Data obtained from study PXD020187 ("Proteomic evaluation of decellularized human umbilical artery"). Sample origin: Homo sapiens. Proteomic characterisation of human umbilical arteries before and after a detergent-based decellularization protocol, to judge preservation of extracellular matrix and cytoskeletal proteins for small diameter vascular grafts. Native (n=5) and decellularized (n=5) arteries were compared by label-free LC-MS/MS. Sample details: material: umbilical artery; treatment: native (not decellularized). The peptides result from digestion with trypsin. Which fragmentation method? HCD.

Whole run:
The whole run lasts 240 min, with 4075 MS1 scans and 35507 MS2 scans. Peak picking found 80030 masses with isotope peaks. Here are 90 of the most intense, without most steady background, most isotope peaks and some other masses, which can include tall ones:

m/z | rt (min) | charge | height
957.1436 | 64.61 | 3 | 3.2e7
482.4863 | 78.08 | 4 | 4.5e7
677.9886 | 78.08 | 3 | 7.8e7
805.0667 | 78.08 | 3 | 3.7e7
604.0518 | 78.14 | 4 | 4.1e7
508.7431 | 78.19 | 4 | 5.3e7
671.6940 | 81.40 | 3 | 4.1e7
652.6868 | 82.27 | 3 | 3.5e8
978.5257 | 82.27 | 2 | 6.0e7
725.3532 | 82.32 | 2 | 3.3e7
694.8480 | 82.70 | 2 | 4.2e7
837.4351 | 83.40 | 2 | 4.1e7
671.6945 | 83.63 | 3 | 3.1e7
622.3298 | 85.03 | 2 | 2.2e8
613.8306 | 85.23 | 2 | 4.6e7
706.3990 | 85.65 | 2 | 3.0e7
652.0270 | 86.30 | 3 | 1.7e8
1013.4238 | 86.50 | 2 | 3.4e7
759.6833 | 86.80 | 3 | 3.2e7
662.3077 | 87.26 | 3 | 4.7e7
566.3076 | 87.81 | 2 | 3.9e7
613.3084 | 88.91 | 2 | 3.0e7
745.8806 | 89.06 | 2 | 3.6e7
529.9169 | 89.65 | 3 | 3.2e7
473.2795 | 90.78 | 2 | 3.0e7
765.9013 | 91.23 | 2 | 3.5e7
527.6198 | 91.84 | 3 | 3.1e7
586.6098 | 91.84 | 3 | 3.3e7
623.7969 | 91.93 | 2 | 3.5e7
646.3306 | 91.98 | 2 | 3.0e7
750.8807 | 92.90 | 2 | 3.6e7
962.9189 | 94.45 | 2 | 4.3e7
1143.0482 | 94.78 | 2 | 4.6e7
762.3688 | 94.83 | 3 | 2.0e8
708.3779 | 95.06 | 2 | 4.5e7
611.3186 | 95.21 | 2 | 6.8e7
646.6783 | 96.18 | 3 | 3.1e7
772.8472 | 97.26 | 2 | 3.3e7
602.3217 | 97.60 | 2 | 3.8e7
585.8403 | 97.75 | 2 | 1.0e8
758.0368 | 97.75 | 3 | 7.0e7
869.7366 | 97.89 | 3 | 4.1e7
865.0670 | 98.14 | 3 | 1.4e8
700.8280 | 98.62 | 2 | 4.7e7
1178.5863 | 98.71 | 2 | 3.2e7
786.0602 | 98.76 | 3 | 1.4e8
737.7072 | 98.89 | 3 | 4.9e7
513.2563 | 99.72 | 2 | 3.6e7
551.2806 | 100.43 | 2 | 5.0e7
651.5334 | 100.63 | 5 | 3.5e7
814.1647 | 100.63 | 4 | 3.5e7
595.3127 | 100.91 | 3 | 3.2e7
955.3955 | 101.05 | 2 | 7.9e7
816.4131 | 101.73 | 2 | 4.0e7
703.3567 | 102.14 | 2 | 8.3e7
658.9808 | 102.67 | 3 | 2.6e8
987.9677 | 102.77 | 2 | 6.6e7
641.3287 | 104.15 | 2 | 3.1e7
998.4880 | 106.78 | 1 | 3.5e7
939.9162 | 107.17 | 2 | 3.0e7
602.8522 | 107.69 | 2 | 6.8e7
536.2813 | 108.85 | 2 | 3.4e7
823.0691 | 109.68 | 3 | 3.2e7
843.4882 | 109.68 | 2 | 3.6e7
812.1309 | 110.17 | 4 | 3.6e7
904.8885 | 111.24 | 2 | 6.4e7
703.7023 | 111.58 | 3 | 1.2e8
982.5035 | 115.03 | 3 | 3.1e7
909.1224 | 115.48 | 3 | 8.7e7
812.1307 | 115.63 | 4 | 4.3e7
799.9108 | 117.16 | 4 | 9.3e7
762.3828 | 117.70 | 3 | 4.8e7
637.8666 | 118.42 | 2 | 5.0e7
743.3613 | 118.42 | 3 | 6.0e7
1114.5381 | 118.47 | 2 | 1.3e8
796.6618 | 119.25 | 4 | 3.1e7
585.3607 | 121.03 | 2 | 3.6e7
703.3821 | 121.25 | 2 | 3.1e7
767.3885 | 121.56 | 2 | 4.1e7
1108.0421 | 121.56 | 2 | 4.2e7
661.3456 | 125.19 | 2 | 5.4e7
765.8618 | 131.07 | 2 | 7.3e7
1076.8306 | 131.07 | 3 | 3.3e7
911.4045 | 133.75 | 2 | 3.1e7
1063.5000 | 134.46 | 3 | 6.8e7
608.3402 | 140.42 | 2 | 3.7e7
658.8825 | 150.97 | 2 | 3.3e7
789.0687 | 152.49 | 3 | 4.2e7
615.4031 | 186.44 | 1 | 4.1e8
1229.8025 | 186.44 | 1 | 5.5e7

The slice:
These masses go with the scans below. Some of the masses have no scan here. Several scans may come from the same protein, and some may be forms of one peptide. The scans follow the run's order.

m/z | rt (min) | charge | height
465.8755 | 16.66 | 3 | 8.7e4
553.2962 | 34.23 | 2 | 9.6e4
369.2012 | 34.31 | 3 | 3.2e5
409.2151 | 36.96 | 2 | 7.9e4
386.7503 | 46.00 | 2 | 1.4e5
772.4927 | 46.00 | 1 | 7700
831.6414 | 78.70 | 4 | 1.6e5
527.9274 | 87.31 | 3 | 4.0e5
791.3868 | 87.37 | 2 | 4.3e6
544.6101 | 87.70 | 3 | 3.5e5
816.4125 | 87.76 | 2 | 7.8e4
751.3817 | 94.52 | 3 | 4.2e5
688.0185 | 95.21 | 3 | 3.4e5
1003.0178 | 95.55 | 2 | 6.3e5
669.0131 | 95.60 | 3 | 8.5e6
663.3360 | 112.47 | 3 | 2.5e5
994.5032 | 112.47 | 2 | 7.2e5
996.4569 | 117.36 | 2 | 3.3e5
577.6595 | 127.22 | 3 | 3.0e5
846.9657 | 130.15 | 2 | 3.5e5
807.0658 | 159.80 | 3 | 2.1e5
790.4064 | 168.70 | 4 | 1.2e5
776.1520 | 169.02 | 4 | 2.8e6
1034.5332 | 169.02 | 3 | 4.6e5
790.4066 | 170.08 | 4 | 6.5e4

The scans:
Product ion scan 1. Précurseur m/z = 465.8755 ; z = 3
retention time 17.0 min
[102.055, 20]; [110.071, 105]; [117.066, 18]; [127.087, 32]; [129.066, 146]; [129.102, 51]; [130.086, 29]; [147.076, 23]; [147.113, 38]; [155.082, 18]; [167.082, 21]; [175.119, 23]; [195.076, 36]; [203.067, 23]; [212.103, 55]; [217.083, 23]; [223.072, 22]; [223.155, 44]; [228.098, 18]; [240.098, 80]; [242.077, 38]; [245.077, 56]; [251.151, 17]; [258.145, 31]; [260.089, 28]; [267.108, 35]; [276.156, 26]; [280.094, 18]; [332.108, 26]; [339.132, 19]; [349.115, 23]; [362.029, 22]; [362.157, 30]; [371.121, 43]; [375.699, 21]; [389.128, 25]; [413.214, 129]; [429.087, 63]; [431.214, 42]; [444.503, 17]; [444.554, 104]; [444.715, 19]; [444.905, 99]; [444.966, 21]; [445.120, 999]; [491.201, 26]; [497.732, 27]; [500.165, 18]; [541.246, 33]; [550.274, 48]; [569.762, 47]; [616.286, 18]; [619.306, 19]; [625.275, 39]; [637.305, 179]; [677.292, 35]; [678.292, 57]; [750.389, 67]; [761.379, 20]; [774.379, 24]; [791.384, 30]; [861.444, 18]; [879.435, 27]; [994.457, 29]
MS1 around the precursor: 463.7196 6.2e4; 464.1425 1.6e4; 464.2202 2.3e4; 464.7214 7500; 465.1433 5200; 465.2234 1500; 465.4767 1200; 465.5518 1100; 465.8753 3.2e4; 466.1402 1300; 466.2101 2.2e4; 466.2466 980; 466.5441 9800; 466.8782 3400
Peak assignments:
147.113  y(1) +K
276.156  y(2) +E
413.214  y(3) +H
550.274  y(4) +H
637.305  y(5) +S
750.389  y(6) +I
375.699  y(6)(2+)
879.435  y(7) +E
994.457  y(8) +D
497.732  y(8)(2+)
541.246  y(9)(2+) +S
569.762  y(10)(2+) +G
129.102  y(1)-H2O
130.086  y(1)-NH3
258.145  y(2)-H2O
431.214  y(7)-H2O(2+)
625.275  y(11)-NH3(2+)
240.098  b(2)-H2O
500.165  b(5)-NH3
102.055  a(1)
242.077  int. GSD-H2O
260.089  int. GSD
332.108  int. SDE
362.157  int. SHH
389.128  int. GSDE
491.201  int. SHHE
110.071  Imm-H
Proposed peptides:
1) EQGSDEISHHEK 0.99
Source protein: Caldesmon (CALD1, Q05682)

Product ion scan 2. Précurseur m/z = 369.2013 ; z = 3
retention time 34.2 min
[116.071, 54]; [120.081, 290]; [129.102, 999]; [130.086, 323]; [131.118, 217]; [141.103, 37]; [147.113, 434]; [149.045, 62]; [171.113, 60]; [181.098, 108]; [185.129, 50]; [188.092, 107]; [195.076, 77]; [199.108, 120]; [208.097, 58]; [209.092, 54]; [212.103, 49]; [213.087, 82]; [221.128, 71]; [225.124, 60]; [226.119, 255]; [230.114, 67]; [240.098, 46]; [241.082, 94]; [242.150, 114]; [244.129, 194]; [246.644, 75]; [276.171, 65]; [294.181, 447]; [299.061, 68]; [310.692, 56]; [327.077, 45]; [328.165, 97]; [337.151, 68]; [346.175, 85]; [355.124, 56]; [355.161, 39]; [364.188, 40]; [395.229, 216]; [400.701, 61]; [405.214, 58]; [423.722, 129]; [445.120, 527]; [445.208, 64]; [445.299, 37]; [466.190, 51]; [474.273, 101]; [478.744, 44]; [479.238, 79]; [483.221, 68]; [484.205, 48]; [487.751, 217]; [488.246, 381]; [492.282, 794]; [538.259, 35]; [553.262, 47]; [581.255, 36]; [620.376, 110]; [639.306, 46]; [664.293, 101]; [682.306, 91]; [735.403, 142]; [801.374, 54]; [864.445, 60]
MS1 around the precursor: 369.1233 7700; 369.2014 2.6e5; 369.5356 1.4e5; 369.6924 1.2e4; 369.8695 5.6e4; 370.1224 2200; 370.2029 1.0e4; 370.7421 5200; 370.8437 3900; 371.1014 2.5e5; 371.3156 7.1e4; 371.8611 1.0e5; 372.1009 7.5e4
Peak assignments:
147.113  y(1) +K
294.181  y(2) +F
395.229  y(3) +T
492.282  y(4) +P
246.644  y(4)(2+)
620.376  y(5) +K
310.692  y(5)(2+)
735.403  y(6) +D
864.445  y(7) +E
242.150  b(2) +LQ
129.102  y(1)-H2O
130.086  y(1)-NH3
276.171  y(2)-H2O
474.273  y(4)-H2O
423.722  y(7)-H2O(2+)
487.751  y(8)-H2O(2+)
488.246  y(8)-NH3(2+)
225.124  b(2)-NH3
171.113  int. PT-CO
181.098  int. PT-H2O
199.108  int. PT
244.129  int. DK
328.165  int. PTF-H2O
346.175  int. PTF
120.081  Imm-F
Proposed peptides:
1) LQEDKPTFK 0.99
Source protein: Caldesmon (CALD1, Q05682)

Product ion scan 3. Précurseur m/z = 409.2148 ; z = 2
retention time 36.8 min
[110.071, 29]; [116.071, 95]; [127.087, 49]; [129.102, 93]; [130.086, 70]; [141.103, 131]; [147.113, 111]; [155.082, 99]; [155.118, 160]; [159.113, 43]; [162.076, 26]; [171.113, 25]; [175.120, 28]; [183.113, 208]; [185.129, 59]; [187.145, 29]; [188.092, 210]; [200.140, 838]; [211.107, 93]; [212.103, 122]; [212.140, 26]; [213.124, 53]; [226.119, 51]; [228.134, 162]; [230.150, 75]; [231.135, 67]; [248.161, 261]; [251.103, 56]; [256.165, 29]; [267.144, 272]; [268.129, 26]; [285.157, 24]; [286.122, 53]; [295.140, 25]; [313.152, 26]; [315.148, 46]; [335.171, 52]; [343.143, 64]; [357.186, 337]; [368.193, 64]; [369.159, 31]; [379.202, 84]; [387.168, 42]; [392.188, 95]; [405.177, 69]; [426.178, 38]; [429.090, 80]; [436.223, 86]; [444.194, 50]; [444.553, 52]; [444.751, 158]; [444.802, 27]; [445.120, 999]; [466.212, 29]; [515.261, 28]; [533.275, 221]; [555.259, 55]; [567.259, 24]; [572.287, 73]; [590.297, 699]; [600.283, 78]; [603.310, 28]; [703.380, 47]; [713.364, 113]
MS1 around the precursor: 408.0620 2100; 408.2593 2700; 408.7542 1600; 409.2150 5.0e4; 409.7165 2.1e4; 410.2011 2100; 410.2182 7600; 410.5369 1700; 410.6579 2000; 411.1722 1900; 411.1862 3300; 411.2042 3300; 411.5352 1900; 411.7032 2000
Peak assignments:
147.113  y(1) +K
248.161  y(2) +T
379.202  y(3) +M
436.223  y(4) +G
533.275  y(5) +P
267.144  y(5)(2+)
590.297  y(6) +G
703.380  y(7) +L
228.134  b(2) +NL
285.157  b(3) +G
129.102  y(1)-H2O
130.086  y(1)-NH3
230.150  y(2)-H2O
231.135  y(2)-NH3
515.261  y(5)-H2O
572.287  y(6)-H2O
211.107  b(2)-NH3
268.129  b(3)-NH3
200.140  a(2)
127.087  int. GP-CO
155.082  int. GP
171.113  int. LG
212.103  int. GPG
286.122  int. PGM
343.143  int. GPGM
387.168  int. PGMT
Proposed peptides:
1) NLGPGMTK 0.99
Source protein: Vinculin (VCL, P18206)

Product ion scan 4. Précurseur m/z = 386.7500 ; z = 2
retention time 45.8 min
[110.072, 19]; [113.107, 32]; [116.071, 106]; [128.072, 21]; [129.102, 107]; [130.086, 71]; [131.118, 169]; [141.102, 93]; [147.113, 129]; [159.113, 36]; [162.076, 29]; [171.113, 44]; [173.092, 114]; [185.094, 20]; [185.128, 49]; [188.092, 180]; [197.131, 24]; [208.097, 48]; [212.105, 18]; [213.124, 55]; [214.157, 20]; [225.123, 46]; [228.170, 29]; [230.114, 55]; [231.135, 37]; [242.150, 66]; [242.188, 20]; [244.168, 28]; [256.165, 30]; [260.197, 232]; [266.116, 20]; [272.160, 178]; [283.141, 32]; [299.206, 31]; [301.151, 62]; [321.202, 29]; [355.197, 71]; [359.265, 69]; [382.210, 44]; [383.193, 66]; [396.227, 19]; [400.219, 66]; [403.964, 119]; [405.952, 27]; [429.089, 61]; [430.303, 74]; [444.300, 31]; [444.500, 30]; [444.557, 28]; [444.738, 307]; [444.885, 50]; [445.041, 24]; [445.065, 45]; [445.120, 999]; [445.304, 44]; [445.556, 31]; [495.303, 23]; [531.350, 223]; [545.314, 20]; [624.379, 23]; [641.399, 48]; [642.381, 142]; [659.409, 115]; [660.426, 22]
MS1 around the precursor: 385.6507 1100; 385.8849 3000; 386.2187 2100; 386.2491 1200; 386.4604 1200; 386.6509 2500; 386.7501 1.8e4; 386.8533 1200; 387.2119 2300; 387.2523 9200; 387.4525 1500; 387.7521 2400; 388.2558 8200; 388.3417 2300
Peak assignments:
147.113  y(1) +K
260.197  y(2) +L
359.265  y(3) +V
430.303  y(4) +A
531.350  y(5) +T
659.409  y(6) +Q
242.150  b(2) +LQ
129.102  y(1)-H2O
130.086  y(1)-NH3
242.188  y(2)-H2O
641.399  y(6)-H2O
642.381  y(6)-NH3
321.202  y(6)-H2O(2+)
225.123  b(2)-NH3
396.227  b(4)-H2O
214.157  a(2)
272.160  int. TAV
283.141  int. QTA-H2O
301.151  int. QTA
400.219  int. QTAV
Proposed peptides:
1) LQTAVLK 0.99
Source protein: Caldesmon (CALD1, Q05682)

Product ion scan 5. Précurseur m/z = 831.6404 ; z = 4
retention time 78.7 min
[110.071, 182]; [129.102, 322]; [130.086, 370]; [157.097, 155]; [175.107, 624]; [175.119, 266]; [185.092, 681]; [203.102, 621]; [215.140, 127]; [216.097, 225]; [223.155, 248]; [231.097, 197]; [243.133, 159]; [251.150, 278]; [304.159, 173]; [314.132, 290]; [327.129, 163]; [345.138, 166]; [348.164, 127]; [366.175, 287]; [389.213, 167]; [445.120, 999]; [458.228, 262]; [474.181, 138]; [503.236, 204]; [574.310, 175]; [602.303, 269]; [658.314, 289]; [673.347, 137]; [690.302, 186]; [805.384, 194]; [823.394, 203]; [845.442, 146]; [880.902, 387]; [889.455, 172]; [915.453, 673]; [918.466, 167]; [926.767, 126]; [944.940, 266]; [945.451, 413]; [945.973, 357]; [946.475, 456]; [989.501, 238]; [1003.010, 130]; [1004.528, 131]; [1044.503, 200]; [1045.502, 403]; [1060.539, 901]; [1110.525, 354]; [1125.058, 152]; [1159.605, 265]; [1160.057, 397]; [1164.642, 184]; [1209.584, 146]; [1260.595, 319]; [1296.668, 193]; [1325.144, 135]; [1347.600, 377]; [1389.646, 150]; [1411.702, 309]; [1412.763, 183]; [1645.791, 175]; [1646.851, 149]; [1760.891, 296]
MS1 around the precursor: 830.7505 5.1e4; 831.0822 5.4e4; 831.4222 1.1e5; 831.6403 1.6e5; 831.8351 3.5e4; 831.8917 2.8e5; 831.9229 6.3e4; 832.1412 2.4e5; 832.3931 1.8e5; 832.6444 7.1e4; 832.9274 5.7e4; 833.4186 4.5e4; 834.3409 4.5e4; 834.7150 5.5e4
Peak assignments:
175.119  y(1) +R
304.159  y(2) +E
690.302  y(5) +QEE
915.453  y(7) +PK
458.228  y(7)(2+)
1044.503  y(8) +E
1347.600  y(11) +SSE
1645.791  y(14) +GQI
823.394  y(14)(2+)
880.902  y(15)(2+) +N(deam)
944.940  y(16)(2+) +K
1110.525  y(19)(2+) +MSL
1160.057  y(20)(2+) +V
1209.584  y(21)(2+) +V
203.102  b(2) +TT
185.092  b(2)-H2O
314.132  b(3)-H2O
175.107  a(2)
327.129  int. ESQ-H2O
345.138  int. ESQ
474.181  int. ESQE
Proposed peptides:
1) TTESQEETVVMSLKN(deam)GQISSEEPKQEEER 0.98
Source protein: Caldesmon (CALD1, Q05682)

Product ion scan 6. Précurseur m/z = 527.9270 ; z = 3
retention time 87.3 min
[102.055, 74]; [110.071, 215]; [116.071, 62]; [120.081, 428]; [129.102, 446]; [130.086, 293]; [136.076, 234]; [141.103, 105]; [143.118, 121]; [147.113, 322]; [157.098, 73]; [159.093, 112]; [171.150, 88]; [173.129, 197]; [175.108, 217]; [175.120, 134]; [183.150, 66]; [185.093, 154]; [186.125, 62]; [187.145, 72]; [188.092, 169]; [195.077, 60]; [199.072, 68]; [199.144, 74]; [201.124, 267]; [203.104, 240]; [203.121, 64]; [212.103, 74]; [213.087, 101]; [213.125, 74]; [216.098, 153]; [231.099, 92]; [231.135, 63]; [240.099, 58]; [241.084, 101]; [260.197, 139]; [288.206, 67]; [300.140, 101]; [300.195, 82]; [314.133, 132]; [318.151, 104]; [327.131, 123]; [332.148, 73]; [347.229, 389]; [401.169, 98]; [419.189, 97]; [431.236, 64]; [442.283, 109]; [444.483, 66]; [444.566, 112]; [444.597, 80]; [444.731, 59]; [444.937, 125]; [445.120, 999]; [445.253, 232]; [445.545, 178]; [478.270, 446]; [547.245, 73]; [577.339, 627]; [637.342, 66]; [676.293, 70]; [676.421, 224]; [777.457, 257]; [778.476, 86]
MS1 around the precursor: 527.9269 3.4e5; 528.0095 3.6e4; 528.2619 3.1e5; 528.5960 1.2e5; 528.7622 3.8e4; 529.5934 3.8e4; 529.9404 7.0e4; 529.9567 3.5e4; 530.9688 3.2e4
Peak assignments:
147.113  y(1) +K
260.197  y(2) +L
347.229  y(3) +S
478.270  y(4) +M
577.339  y(5) +V
777.457  y(7) +TV
203.104  b(2) +TT
332.148  b(3) +E
547.245  b(5) +SQ
129.102  y(1)-H2O
130.086  y(1)-NH3
185.093  b(2)-H2O
314.133  b(3)-H2O
401.169  b(4)-H2O
175.108  a(2)
300.140  int. VMS-H2O
300.195  int. TVV
318.151  int. VMS
431.236  int. TVVM
102.055  Imm-E
Proposed peptides:
1) TTESQEETVVMSLK 0.99
Source protein: Caldesmon (CALD1, Q05682)

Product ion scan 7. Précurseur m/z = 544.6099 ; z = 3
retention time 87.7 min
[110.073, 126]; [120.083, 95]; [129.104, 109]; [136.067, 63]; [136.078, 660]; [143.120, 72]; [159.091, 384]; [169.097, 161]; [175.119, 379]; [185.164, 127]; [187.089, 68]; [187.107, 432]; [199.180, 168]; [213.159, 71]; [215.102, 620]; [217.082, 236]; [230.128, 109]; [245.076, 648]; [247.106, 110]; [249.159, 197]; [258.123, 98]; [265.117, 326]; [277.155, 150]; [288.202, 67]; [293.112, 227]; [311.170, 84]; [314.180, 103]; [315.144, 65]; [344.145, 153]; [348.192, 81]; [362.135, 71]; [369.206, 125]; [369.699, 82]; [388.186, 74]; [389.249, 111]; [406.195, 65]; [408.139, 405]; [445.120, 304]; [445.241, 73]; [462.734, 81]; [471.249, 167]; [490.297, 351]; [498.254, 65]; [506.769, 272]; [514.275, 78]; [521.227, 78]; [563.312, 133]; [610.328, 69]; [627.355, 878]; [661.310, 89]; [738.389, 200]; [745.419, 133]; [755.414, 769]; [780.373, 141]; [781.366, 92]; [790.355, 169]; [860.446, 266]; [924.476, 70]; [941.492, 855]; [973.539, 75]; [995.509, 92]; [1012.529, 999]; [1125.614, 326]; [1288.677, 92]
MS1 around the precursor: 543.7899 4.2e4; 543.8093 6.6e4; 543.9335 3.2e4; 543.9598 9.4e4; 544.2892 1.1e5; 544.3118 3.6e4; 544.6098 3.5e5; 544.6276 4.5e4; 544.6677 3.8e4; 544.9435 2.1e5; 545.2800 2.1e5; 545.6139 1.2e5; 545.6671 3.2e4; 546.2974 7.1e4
Peak assignments:
175.119  y(1) +R
288.202  y(2) +L
389.249  y(3) +T
490.297  y(4) +T
627.355  y(5) +H
314.180  y(5)(2+)
755.414  y(6) +Q
941.492  y(7) +W
471.249  y(7)(2+)
1012.529  y(8) +A
506.769  y(8)(2+)
1125.614  y(9) +L
563.312  y(9)(2+)
1288.677  y(10) +Y
215.102  b(2) +VD
344.145  b(3) +E
610.328  y(5)-NH3
738.389  y(6)-NH3
369.206  y(6)-H2O(2+)
369.699  y(6)-NH3(2+)
462.734  y(7)-NH3(2+)
995.509  y(8)-NH3
498.254  y(8)-NH3(2+)
187.107  a(2)
217.082  int. DE-CO
230.128  int. AW-CO
245.076  int. DE
249.159  int. YL-CO
258.123  int. AW
265.117  int. EY-CO
277.155  int. YL
293.112  int. EY
315.144  int. WQ
348.192  int. YLA
388.186  int. EYL-H2O
406.195  int. EYL
408.139  int. DEY
521.227  int. DEYL
110.073  Imm-H
136.078  Imm-Y
159.091  Imm-W
Proposed peptides:
1) VDEYLAWQHTTLR 0.99
Source protein: Glutathione S-transferase theta-1 (GSTT1, P30711)

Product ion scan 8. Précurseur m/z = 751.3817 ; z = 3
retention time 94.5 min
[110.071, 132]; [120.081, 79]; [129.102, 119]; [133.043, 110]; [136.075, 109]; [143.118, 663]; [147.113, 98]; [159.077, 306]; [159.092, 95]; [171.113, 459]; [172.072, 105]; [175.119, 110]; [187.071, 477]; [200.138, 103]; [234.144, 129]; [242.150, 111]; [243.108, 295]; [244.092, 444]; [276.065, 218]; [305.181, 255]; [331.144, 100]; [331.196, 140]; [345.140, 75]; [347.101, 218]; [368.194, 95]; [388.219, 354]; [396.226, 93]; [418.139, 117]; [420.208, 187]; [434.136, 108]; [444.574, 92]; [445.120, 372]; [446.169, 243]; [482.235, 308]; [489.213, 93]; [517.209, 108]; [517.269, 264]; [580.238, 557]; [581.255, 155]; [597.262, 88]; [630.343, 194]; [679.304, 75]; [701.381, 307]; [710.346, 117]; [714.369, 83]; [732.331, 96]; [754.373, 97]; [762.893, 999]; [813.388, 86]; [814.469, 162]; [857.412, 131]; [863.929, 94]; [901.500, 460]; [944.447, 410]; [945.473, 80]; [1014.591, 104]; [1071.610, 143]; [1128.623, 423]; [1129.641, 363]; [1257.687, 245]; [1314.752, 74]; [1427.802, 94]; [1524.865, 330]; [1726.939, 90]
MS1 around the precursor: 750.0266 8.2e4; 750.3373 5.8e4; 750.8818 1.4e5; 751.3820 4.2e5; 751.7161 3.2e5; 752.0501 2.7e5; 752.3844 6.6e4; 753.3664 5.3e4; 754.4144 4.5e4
Peak assignments:
175.119  y(1) +R
482.235  y(4) +SGY
597.262  y(5) +D
710.346  y(6) +L
857.412  y(7) +F
944.447  y(8) +S
714.369  y(12)(2+)
762.893  y(13)(2+) +P
863.929  y(15)(2+) +SD
171.113  b(2) +AV
242.150  b(3) +A
580.238  y(5)-NH3
420.208  y(7)-H2O(2+)
754.373  y(13)-NH3(2+)
143.118  a(2)
243.108  int. AGN
396.226  int. PGLQ
120.081  Imm-F
136.075  Imm-Y
Proposed peptides:
1) AVAGNISDPGLQK(cam)SFLDSGYR 0.70
Source protein: Vinculin (VCL, P18206), if the peptide is right

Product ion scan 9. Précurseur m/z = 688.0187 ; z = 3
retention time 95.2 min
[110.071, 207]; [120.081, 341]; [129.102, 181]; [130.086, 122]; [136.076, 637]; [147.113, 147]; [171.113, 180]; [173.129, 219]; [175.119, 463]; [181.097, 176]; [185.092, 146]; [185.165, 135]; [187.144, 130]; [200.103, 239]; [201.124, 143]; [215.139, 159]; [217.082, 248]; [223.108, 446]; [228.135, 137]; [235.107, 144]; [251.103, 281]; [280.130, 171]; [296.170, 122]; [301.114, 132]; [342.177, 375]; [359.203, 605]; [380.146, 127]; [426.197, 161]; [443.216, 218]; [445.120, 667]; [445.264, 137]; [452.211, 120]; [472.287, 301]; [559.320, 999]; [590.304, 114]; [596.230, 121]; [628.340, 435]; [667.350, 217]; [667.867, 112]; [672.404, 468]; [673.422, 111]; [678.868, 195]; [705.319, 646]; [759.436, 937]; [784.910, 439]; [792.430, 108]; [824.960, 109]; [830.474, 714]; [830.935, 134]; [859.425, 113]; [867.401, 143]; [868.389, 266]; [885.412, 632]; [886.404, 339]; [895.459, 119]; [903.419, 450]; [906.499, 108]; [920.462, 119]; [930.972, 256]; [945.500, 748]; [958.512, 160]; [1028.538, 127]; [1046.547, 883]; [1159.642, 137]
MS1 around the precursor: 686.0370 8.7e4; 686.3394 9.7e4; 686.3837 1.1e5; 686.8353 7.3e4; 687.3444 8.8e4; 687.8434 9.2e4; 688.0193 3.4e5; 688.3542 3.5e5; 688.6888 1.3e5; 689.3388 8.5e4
Peak assignments:
175.119  y(1) +R
359.203  y(3) +PS
472.287  y(4) +L
559.320  y(5) +S
672.404  y(6) +L
759.436  y(7) +S
830.474  y(8) +A
945.500  y(9) +D
1046.547  y(10) +T
1159.642  y(11) +I
705.319  b(5)
903.419  b(7) +PT
452.211  b(7)(2+)
342.177  y(3)-NH3
228.135  y(4)-NH3(2+)
1028.538  y(10)-H2O
296.170  b(2)-H2O
426.197  b(3)-NH3
885.412  b(7)-H2O
173.129  int. SL-CO
185.092  int. PS
187.144  int. TI-CO
201.124  int. SL
215.139  int. TI
217.082  int. TD
120.081  Imm-F
Proposed peptides:
1) (cam)-QKEFDPTITDASLSLPSR 0.65
2) QK(cam)EFDPTITDASLSLPSR 0.05
The site of the modification is ambiguous.
Source protein: Caldesmon (CALD1, Q05682), if the peptide is right

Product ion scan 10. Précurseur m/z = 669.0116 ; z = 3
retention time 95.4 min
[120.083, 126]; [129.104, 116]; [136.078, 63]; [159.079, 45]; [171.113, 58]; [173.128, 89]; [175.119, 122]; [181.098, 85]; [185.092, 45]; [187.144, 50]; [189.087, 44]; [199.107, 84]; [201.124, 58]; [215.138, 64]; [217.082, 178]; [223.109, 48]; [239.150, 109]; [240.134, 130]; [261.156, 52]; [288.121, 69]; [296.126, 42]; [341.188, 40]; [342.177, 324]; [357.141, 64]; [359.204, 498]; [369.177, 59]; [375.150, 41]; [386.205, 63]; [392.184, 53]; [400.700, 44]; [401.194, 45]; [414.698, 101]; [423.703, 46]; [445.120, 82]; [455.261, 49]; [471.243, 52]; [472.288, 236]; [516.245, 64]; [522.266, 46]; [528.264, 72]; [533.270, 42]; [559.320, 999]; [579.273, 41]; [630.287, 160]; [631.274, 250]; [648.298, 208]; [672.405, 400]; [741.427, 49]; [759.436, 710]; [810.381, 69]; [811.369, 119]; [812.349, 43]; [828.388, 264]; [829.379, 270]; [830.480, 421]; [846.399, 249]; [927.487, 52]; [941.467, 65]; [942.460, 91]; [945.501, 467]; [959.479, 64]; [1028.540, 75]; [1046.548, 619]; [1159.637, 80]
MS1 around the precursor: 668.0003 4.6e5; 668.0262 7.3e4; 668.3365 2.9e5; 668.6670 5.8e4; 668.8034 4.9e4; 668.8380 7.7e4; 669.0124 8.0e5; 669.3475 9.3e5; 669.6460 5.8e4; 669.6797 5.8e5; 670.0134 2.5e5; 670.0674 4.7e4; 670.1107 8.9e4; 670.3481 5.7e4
Peak assignments:
175.119  y(1) +R
359.204  y(3) +PS
472.288  y(4) +L
559.320  y(5) +S
672.405  y(6) +L
759.436  y(7) +S
830.480  y(8) +A
945.501  y(9) +D
1046.548  y(10) +T
1159.637  y(11) +I
386.205  b(3) +QKE
533.270  b(4) +F
648.298  b(5) +D
846.399  b(7) +PT
423.703  b(7)(2+)
959.479  b(8) +I
342.177  y(3)-NH3
455.261  y(4)-NH3
741.427  y(7)-H2O
927.487  y(9)-H2O
1028.540  y(10)-H2O
239.150  b(2)-H2O
240.134  b(2)-NH3
369.177  b(3)-NH3
185.092  b(3)-NH3(2+)
516.245  b(4)-NH3
630.287  b(5)-H2O
631.274  b(5)-NH3
828.388  b(7)-H2O
829.379  b(7)-NH3
414.698  b(7)-H2O(2+)
941.467  b(8)-H2O
942.460  b(8)-NH3
471.243  b(8)-H2O(2+)
579.273  b(10)-H2O(2+)
171.113  int. PT-CO
173.128  int. SL-CO
181.098  int. PT-H2O
187.144  int. TI-CO
189.087  int. TD-CO
199.107  int. PT
201.124  int. SL
215.138  int. TI
217.082  int. TD
288.121  int. TDA
375.150  int. TDAS
528.264  int. PTITD
120.083  Imm-F
Proposed peptides:
1) QKEFDPTITDASLSLPSR 0.99
Source protein: Caldesmon (CALD1, Q05682)

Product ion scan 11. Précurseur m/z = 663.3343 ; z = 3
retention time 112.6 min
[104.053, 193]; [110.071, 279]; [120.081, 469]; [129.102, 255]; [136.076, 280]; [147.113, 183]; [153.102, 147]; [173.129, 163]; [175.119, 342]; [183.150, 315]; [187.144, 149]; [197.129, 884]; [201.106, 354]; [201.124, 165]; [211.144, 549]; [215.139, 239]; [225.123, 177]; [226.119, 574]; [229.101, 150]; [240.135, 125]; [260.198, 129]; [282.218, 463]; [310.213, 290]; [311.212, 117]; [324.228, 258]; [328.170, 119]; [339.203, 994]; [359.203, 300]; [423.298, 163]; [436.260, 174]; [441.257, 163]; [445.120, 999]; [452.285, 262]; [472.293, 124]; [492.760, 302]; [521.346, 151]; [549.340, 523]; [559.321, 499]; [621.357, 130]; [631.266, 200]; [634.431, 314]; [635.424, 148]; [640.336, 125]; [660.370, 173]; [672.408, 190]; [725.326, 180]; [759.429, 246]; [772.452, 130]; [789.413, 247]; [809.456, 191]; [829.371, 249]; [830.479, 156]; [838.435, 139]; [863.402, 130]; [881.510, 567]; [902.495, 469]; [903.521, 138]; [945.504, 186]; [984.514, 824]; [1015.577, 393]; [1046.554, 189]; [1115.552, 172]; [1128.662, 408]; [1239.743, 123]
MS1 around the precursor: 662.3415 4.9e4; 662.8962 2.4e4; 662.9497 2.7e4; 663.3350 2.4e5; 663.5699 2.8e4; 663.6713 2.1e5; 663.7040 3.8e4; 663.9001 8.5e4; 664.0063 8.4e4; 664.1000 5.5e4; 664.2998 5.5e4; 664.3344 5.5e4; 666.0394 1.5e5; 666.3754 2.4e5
Relative to scan 10, this peptide measures about 17.03 Da lighter. Recurring here: scan 10's y(3), y(4), y(5), y(6), y(7), y(8), y(9) and y(10). Moved by the same mass: that scan's b(5) to 631.266, b(7) to 829.371.
Peak assignments:
175.119  y(1) +R
359.203  y(3) +PS
472.293  y(4) +L
559.321  y(5) +S
672.408  y(6) +L
759.429  y(7) +S
830.479  y(8) +A
945.504  y(9) +D
1046.554  y(10) +T
240.135  b(2) +(pyro)-QK
631.266  b(5) +EFD
829.371  b(7) +PT
120.081  Imm-F
Proposed peptides:
1) (pyro)-QKEFDPTITDASLSLPSR 0.99
Source protein: Caldesmon (CALD1, Q05682)

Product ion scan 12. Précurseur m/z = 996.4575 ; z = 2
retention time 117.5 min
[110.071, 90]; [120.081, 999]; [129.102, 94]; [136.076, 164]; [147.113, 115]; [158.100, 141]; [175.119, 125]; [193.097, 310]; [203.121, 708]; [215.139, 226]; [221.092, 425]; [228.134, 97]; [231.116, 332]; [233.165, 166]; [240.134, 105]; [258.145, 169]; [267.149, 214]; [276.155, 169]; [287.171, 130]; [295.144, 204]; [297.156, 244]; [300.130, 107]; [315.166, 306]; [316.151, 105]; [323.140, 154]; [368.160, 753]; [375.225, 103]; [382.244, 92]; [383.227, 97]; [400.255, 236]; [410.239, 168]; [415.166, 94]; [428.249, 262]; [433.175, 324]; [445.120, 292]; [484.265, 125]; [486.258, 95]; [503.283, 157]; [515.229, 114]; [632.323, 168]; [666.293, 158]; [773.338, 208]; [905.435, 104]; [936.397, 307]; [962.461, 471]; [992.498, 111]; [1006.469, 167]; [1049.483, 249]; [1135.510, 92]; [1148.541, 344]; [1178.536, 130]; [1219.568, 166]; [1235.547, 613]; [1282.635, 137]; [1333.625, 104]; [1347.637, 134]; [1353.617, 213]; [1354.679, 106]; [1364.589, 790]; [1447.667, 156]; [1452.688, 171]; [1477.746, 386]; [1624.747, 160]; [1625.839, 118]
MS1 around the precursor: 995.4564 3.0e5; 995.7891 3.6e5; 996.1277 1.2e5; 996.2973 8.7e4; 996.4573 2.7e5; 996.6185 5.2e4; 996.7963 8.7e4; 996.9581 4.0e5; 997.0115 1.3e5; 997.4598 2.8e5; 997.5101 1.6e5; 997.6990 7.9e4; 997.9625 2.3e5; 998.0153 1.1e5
Peak assignments:
175.119  y(1) +R
484.265  y(4) +THA
773.338  y(6) +C(cam)E
936.397  y(7) +Y
1049.483  y(8) +L
1178.536  y(9) +E
1235.547  y(10) +G
1364.589  y(11) +E
1624.747  y(13) +FI
221.092  b(2) +GY
368.160  b(3) +F
515.229  b(4) +F
1219.568  b(10)
193.097  a(2)
110.071  Imm-H
120.081  Imm-F
136.076  Imm-Y
Proposed peptides:
1) GYFFIEGELYC(cam)ETHAR 0.90
Source protein: Isoform 2 of PDZ and LIM domain protein 3 (PDLIM3, Q53GG5-2) (or a close relative)
Further peaks fit a co-eluting peptide: MVSDINNAWGC(cam)LEQVEK, charge 2, m/z 996.96; its peaks: y(1) 147.113, b(2) 231.116, y(2) 276.155, y(3) 375.225, b(4) 433.175, y(4) 503.283, y(5) 632.323, y(7) 905.435, y(8) 962.461, y(9) 1148.541, y(11) 1333.625, y(12) 1447.667

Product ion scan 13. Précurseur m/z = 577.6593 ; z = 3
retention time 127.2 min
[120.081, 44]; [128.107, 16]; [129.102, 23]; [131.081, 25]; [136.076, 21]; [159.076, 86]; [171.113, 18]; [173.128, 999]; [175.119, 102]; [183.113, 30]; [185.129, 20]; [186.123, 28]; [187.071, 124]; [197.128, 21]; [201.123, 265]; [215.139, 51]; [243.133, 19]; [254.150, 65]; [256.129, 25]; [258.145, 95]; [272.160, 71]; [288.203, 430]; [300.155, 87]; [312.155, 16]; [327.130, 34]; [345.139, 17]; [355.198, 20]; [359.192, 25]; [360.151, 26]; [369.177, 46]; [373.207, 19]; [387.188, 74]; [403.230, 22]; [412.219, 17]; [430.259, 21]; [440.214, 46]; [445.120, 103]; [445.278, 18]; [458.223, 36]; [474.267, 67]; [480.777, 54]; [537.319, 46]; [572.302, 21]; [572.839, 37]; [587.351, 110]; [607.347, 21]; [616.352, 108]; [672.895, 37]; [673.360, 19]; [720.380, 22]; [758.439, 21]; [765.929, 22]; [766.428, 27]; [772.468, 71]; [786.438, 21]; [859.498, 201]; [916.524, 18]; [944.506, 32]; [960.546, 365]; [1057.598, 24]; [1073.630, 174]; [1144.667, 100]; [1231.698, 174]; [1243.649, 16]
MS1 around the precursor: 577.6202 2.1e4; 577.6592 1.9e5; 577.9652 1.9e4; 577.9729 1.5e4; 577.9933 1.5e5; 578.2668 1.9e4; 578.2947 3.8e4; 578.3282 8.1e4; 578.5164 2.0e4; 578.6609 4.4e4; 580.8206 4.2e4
Peak assignments:
175.119  y(1) +R
288.203  y(2) +L
403.230  y(3) +D
474.267  y(4) +A
587.351  y(5) +L
772.468  y(6) +K(cam)
859.498  y(7) +S
960.546  y(8) +T
480.777  y(8)(2+)
1073.630  y(9) +L
537.319  y(9)(2+)
1144.667  y(10) +A
572.839  y(10)(2+)
1231.698  y(11) +S
616.352  y(11)(2+)
672.895  y(12)(2+) +I
765.929  y(14)(2+) +GE
201.123  b(2) +SL
258.145  b(3) +G
387.188  b(4) +E
607.347  y(11)-H2O(2+)
183.113  b(2)-H2O
369.177  b(4)-H2O
173.128  a(2)
359.192  a(4)
131.081  int. SA-CO
159.076  int. SA
171.113  int. LG
185.129  int. AL
187.071  int. GE
197.128  int. LT-H2O
215.139  int. LT
243.133  int. EI
254.150  int. ISA-H2O
272.160  int. ISA
300.155  int. LGE
373.207  int. SALT
766.428  y(14)(2+) isotope
Proposed peptides:
1) SLGEISALTSK(cam)LADLR 0.90
Source protein: Vinculin (VCL, P18206)

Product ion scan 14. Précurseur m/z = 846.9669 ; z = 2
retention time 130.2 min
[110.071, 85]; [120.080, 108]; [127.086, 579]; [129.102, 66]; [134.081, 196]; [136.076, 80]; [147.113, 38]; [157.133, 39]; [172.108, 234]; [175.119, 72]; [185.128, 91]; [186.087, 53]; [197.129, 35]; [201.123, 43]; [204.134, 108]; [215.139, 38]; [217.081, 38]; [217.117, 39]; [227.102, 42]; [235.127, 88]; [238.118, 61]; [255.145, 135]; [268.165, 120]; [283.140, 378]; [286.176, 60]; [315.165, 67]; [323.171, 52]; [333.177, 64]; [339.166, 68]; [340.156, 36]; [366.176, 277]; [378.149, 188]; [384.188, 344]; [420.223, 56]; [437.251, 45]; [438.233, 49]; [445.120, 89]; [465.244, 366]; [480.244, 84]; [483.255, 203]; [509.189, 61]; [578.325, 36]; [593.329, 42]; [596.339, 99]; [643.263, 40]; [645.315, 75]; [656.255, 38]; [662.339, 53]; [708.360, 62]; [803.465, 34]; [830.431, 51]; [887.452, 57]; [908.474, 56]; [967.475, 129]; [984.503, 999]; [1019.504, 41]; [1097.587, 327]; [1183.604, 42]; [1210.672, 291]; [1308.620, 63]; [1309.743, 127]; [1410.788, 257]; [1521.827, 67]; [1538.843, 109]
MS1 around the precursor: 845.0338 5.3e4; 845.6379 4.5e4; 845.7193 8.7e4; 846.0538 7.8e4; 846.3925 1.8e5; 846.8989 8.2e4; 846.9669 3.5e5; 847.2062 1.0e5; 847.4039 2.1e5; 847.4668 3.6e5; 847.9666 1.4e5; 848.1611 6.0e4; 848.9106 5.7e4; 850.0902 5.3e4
Peak assignments:
175.119  y(1) +R
662.339  y(5)
830.431  y(7) +PA
887.452  y(8) +G
984.503  y(9) +P
1097.587  y(10) +L
1210.672  y(11) +I
1309.743  y(12) +V
1410.788  y(13) +T
1538.843  y(14) +Q
283.140  b(2) +(cam)-PQ
384.188  b(3) +T
483.255  b(4) +V
596.339  b(5) +I
645.315  y(5)-NH3
967.475  y(9)-NH3
1521.827  y(14)-NH3
366.176  b(3)-H2O
465.244  b(4)-H2O
578.325  b(5)-H2O
127.086  a(1)
255.145  a(2)
201.123  int. TV
268.165  int. LPG
323.171  int. PGPA
420.223  int. PGPAP
120.080  Imm-F
Proposed peptides:
1) (cam)-PQTVILPGPAPWGFR 0.75
Source protein: Isoform 2 of PDZ and LIM domain protein 3 (PDLIM3, Q53GG5-2) (or a close relative), if the peptide is right

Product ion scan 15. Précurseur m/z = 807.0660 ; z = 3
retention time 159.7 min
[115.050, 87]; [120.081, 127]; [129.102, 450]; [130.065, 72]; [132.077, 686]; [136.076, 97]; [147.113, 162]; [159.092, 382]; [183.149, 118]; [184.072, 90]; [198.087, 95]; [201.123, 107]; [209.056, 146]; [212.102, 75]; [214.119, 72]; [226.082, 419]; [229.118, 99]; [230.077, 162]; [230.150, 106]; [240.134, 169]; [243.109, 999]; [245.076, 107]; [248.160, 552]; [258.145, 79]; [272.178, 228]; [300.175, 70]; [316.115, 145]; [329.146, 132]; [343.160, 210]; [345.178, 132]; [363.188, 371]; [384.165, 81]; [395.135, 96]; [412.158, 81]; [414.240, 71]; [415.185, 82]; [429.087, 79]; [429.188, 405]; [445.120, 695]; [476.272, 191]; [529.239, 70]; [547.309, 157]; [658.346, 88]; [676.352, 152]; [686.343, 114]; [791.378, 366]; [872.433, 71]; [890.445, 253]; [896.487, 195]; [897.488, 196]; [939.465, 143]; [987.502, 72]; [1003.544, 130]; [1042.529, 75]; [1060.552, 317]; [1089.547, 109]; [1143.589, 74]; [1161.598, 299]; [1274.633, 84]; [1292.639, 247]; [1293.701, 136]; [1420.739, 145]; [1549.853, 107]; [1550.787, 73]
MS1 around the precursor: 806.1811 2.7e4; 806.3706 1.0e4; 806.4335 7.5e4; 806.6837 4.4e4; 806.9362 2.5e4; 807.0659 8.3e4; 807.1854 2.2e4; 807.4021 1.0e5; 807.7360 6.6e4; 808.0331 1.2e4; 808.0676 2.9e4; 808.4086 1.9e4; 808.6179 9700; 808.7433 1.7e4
Peak assignments:
147.113  y(1) +K
248.160  y(2) +T
363.188  y(3) +D
476.272  y(4) +I
547.309  y(5) +A
676.352  y(6) +E
791.378  y(7) +D
890.445  y(8) +V
1060.552  y(10) +GL
1161.598  y(11) +T
1292.639  y(12) +M
1420.739  y(13) +K
939.465  y(17)(2+)
243.109  b(2) +NQ
429.188  b(3) +W
129.102  y(1)-H2O
230.150  y(2)-H2O
345.178  y(3)-H2O
658.346  y(6)-H2O
1143.589  y(11)-H2O
1274.633  y(12)-H2O
226.082  b(2)-NH3
412.158  b(3)-NH3
201.123  int. ID-CO
214.119  int. NV
229.118  int. ID
230.077  int. DN
240.134  int. EK-H2O
245.076  int. DE
258.145  int. EK
316.115  int. DEA
329.146  int. DNV
343.160  int. IDN
415.185  int. VDEA
529.239  int. WIDN
159.092  Imm-W
Proposed peptides:
1) NQWIDNVEKMTGLVDEAIDTK 0.99
Source protein: Vinculin (VCL, P18206)

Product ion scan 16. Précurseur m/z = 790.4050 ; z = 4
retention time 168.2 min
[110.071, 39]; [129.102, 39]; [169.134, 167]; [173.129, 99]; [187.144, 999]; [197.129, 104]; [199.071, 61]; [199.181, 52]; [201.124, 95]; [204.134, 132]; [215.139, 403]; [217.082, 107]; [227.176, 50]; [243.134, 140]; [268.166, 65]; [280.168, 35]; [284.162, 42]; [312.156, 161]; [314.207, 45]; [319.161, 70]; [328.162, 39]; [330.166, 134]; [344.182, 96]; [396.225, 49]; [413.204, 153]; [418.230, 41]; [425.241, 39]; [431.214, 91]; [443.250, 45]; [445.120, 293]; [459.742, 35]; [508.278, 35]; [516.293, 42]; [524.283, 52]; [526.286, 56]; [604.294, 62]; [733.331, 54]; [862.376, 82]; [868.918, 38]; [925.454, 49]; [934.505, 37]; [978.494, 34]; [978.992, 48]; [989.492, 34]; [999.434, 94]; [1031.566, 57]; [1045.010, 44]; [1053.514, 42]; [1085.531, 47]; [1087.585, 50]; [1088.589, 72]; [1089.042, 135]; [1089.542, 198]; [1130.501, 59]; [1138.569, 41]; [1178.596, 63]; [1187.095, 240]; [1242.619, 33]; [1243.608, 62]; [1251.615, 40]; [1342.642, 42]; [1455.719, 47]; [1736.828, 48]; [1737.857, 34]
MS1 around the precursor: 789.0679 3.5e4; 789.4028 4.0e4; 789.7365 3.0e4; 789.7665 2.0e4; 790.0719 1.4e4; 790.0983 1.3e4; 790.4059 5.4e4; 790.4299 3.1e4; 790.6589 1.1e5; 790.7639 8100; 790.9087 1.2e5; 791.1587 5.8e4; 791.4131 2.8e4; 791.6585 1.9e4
Peak assignments:
204.134  y(2) +GK
319.161  y(3) +D
418.230  y(4) +V
604.294  y(6) +GE
733.331  y(7) +E
862.376  y(8) +E
999.434  y(9) +H
1342.642  y(12) +VIM
1455.719  y(13) +L
1736.828  y(15) +SH(cam)
868.918  y(15)(2+)
925.454  y(16)(2+) +I
989.492  y(17)(2+) +Q
1053.514  y(18)(2+) +Q
1089.042  y(19)(2+) +A
1138.569  y(20)(2+) +V
1187.095  y(21)(2+) +P
1251.615  y(22)(2+) +E
215.139  b(2) +TI
344.182  b(3) +E
431.214  b(4) +S
129.102  y(1)-H2O
1045.010  y(18)-NH3(2+)
1178.596  y(21)-NH3(2+)
1242.619  y(22)-H2O(2+)
197.129  b(2)-H2O
413.204  b(4)-H2O
526.286  b(5)-H2O
187.144  a(2)
173.129  int. SI-CO
199.071  int. ES-H2O
199.181  int. IL-CO
201.124  int. SI
217.082  int. ES
227.176  int. IL
243.134  int. IE
268.166  int. PVA
312.156  int. IES-H2O
314.207  int. SIL
328.162  int. AQQ
330.166  int. IES
396.225  int. PVAQ
443.250  int. IESI
524.283  int. PVAQQ
110.071  Imm-H
1089.542  y(19)(2+) isotope
Proposed peptides:
1) TIESILEPVAQQISH(cam)LVIMHEEGEVDGK 0.70
Source protein: Vinculin (VCL, P18206), if the peptide is right

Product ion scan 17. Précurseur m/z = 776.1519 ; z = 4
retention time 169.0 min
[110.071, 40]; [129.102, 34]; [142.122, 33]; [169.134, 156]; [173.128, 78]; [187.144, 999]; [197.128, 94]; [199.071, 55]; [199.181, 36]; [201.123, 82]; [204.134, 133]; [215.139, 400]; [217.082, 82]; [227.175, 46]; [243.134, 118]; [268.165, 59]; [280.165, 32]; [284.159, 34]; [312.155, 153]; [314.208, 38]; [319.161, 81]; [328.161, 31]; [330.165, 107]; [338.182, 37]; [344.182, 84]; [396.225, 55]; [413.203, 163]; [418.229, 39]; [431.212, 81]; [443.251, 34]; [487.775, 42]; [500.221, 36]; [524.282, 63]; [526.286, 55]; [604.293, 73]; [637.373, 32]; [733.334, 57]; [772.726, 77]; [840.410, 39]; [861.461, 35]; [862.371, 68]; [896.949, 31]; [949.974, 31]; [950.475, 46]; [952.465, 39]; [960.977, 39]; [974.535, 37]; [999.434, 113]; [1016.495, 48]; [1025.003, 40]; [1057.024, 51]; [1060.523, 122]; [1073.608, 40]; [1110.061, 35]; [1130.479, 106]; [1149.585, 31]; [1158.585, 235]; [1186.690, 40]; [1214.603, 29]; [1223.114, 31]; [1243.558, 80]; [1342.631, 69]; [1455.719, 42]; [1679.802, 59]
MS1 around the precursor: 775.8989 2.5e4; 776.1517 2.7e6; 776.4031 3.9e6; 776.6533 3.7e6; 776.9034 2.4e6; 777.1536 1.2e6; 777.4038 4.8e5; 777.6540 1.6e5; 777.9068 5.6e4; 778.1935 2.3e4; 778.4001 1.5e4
Peak assignments:
204.134  y(2) +GK
319.161  y(3) +D
418.229  y(4) +V
604.293  y(6) +GE
733.334  y(7) +E
862.371  y(8) +E
999.434  y(9) +H
500.221  y(9)(2+)
1130.479  y(10) +M
1243.558  y(11) +I
1342.631  y(12) +V
1455.719  y(13) +L
1679.802  y(15) +SH
840.410  y(15)(2+)
896.949  y(16)(2+) +I
960.977  y(17)(2+) +Q
1025.003  y(18)(2+) +Q
1060.523  y(19)(2+) +A
1110.061  y(20)(2+) +V
1158.585  y(21)(2+) +P
772.726  y(21)(3+)
1223.114  y(22)(2+) +E
215.139  b(2) +TI
344.182  b(3) +E
431.212  b(4) +S
129.102  y(1)-H2O
952.465  y(17)-NH3(2+)
1016.495  y(18)-NH3(2+)
1149.585  y(21)-H2O(2+)
1214.603  y(22)-NH3(2+)
197.128  b(2)-H2O
413.203  b(4)-H2O
526.286  b(5)-H2O
187.144  a(2)
173.128  int. SI-CO
199.071  int. ES-H2O
199.181  int. IL-CO
201.123  int. SI
217.082  int. ES
227.175  int. IL
243.134  int. IE
268.165  int. PVA
312.155  int. IES-H2O
314.208  int. SIL
328.161  int. AQQ
330.165  int. IES
338.182  int. ISH
396.225  int. PVAQ
443.251  int. IESI
524.282  int. PVAQQ
110.071  Imm-H
Proposed peptides:
1) TIESILEPVAQQISHLVIMHEEGEVDGK 0.99
Source protein: Vinculin (VCL, P18206)

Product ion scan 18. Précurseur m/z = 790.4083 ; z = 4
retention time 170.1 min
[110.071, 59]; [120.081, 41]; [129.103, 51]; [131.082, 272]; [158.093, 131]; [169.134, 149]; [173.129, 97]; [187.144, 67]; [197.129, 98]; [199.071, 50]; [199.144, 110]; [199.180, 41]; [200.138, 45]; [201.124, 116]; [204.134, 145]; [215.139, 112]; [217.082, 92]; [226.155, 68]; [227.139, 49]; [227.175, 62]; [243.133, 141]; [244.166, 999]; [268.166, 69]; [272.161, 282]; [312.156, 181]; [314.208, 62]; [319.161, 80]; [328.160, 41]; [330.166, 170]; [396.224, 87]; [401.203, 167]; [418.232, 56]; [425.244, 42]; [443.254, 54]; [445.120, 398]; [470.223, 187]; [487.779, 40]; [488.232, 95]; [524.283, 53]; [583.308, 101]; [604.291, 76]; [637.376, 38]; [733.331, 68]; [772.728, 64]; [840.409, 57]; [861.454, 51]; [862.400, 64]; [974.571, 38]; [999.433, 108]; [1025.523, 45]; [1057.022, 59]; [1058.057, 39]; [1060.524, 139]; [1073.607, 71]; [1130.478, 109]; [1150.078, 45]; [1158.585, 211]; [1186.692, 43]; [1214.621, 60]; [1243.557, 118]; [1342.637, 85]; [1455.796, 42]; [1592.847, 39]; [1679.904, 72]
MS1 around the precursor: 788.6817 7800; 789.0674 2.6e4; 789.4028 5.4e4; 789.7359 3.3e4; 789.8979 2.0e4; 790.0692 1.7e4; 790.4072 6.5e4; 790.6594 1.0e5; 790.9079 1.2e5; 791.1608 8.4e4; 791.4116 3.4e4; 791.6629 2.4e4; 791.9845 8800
Against scan 17, the neutral mass is about 57.03 Da heavier. Shared peaks include that scan's y(9), y(10), y(11), y(12), y(15)(2+), y(19)(2+), y(21)(2+) and y(21)(3+). Moved by the same mass: scan 17's b(2) to 272.161, b(3) to 401.203, b(4) to 488.232.
Peak assignments:
204.134  y(2) +GK
319.161  y(3) +D
418.232  y(4) +V
604.291  y(6) +GE
733.331  y(7) +E
999.433  y(9) +HE
1130.478  y(10) +M
1243.557  y(11) +I
1342.637  y(12) +V
840.409  y(15)(2+) +SHL
1060.524  y(19)(2+)
1158.585  y(21)(2+) +PV
772.728  y(21)(3+)
272.161  b(2) +(cam)-TI
401.203  b(3) +E
488.232  b(4) +S
129.103  y(1)-H2O
1150.078  y(21)-NH3(2+)
470.223  b(4)-H2O
583.308  b(5)-H2O
131.082  a(1)
244.166  a(2)
169.134  int. PV-CO
173.129  int. SI-CO
197.129  int. PV
199.071  int. ES-H2O
199.180  int. IL-CO
201.124  int. SI
215.139  int. IE-CO
217.082  int. ES
227.175  int. IL
243.133  int. IE
268.166  int. PVA
312.156  int. IES-H2O
314.208  int. SIL
328.160  int. AQQ
330.166  int. IES
396.224  int. PVAQ
524.283  int. PVAQQ
110.071  Imm-H
Proposed peptides:
1) (cam)-TIESILEPVAQQISHLVIMHEEGEVDGK 0.65
2) TIE(cam)SILEPVAQQISHLVIMHEEGEVDGK 0.05
The site of the modification is ambiguous.
Source protein: Vinculin (VCL, P18206), if the peptide is right

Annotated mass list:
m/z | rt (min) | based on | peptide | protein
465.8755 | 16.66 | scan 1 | EQGSDEISHHEK | CALD1
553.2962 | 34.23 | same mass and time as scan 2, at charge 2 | LQEDKPTFK | CALD1
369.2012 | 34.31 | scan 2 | LQEDKPTFK | CALD1
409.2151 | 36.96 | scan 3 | NLGPGMTK | VCL
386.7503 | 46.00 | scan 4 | LQTAVLK | CALD1
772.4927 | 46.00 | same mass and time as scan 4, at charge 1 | LQTAVLK | CALD1
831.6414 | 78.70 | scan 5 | TTESQEETVVMSLKN(deam)GQISSEEPKQEEER | CALD1
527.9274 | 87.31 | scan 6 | TTESQEETVVMSLK | CALD1
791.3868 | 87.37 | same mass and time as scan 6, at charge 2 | TTESQEETVVMSLK | CALD1
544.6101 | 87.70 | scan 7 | VDEYLAWQHTTLR | GSTT1
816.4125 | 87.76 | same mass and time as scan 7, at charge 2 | VDEYLAWQHTTLR | GSTT1
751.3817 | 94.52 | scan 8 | AVAGNISDPGLQK(cam)SFLDSGYR (uncertain) | VCL, if the peptide is right
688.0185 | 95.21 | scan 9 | (cam)-QKEFDPTITDASLSLPSR (uncertain) | CALD1, if the peptide is right
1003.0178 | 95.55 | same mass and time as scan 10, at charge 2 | QKEFDPTITDASLSLPSR | CALD1
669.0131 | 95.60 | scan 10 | QKEFDPTITDASLSLPSR | CALD1
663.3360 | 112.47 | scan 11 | (pyro)-QKEFDPTITDASLSLPSR | CALD1
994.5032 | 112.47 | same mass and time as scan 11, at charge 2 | (pyro)-QKEFDPTITDASLSLPSR | CALD1
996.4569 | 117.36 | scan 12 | GYFFIEGELYC(cam)ETHAR | PDLIM3 (or a close relative)
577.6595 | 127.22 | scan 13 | SLGEISALTSK(cam)LADLR | VCL
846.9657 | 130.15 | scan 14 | (cam)-PQTVILPGPAPWGFR (uncertain) | PDLIM3 (or a close relative), if the peptide is right
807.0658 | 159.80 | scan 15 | NQWIDNVEKMTGLVDEAIDTK | VCL
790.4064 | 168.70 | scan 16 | TIESILEPVAQQISH(cam)LVIMHEEGEVDGK (uncertain) | VCL, if the peptide is right
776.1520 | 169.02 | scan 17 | TIESILEPVAQQISHLVIMHEEGEVDGK | VCL
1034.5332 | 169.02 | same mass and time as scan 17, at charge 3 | TIESILEPVAQQISHLVIMHEEGEVDGK | VCL
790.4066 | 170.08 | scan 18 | (cam)-TIESILEPVAQQISHLVIMHEEGEVDGK (uncertain) | VCL, if the peptide is right

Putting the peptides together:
- Scans 1, 2, 4, 5, 6, 10 and 11: 6 peptides of Caldesmon (CALD1, Q05682). These scans cover residues 118-135, 216-256, 428-434 and 451-459 of its 793 residues. Scan 9 may belong here too.
- Scans 3, 13, 15 and 17: 4 peptides of Vinculin (VCL, P18206). These scans cover residues 8-35, 163-170, 434-449 and 700-720 of its 1134 residues. Scans 8, 16 and 18 may belong here too.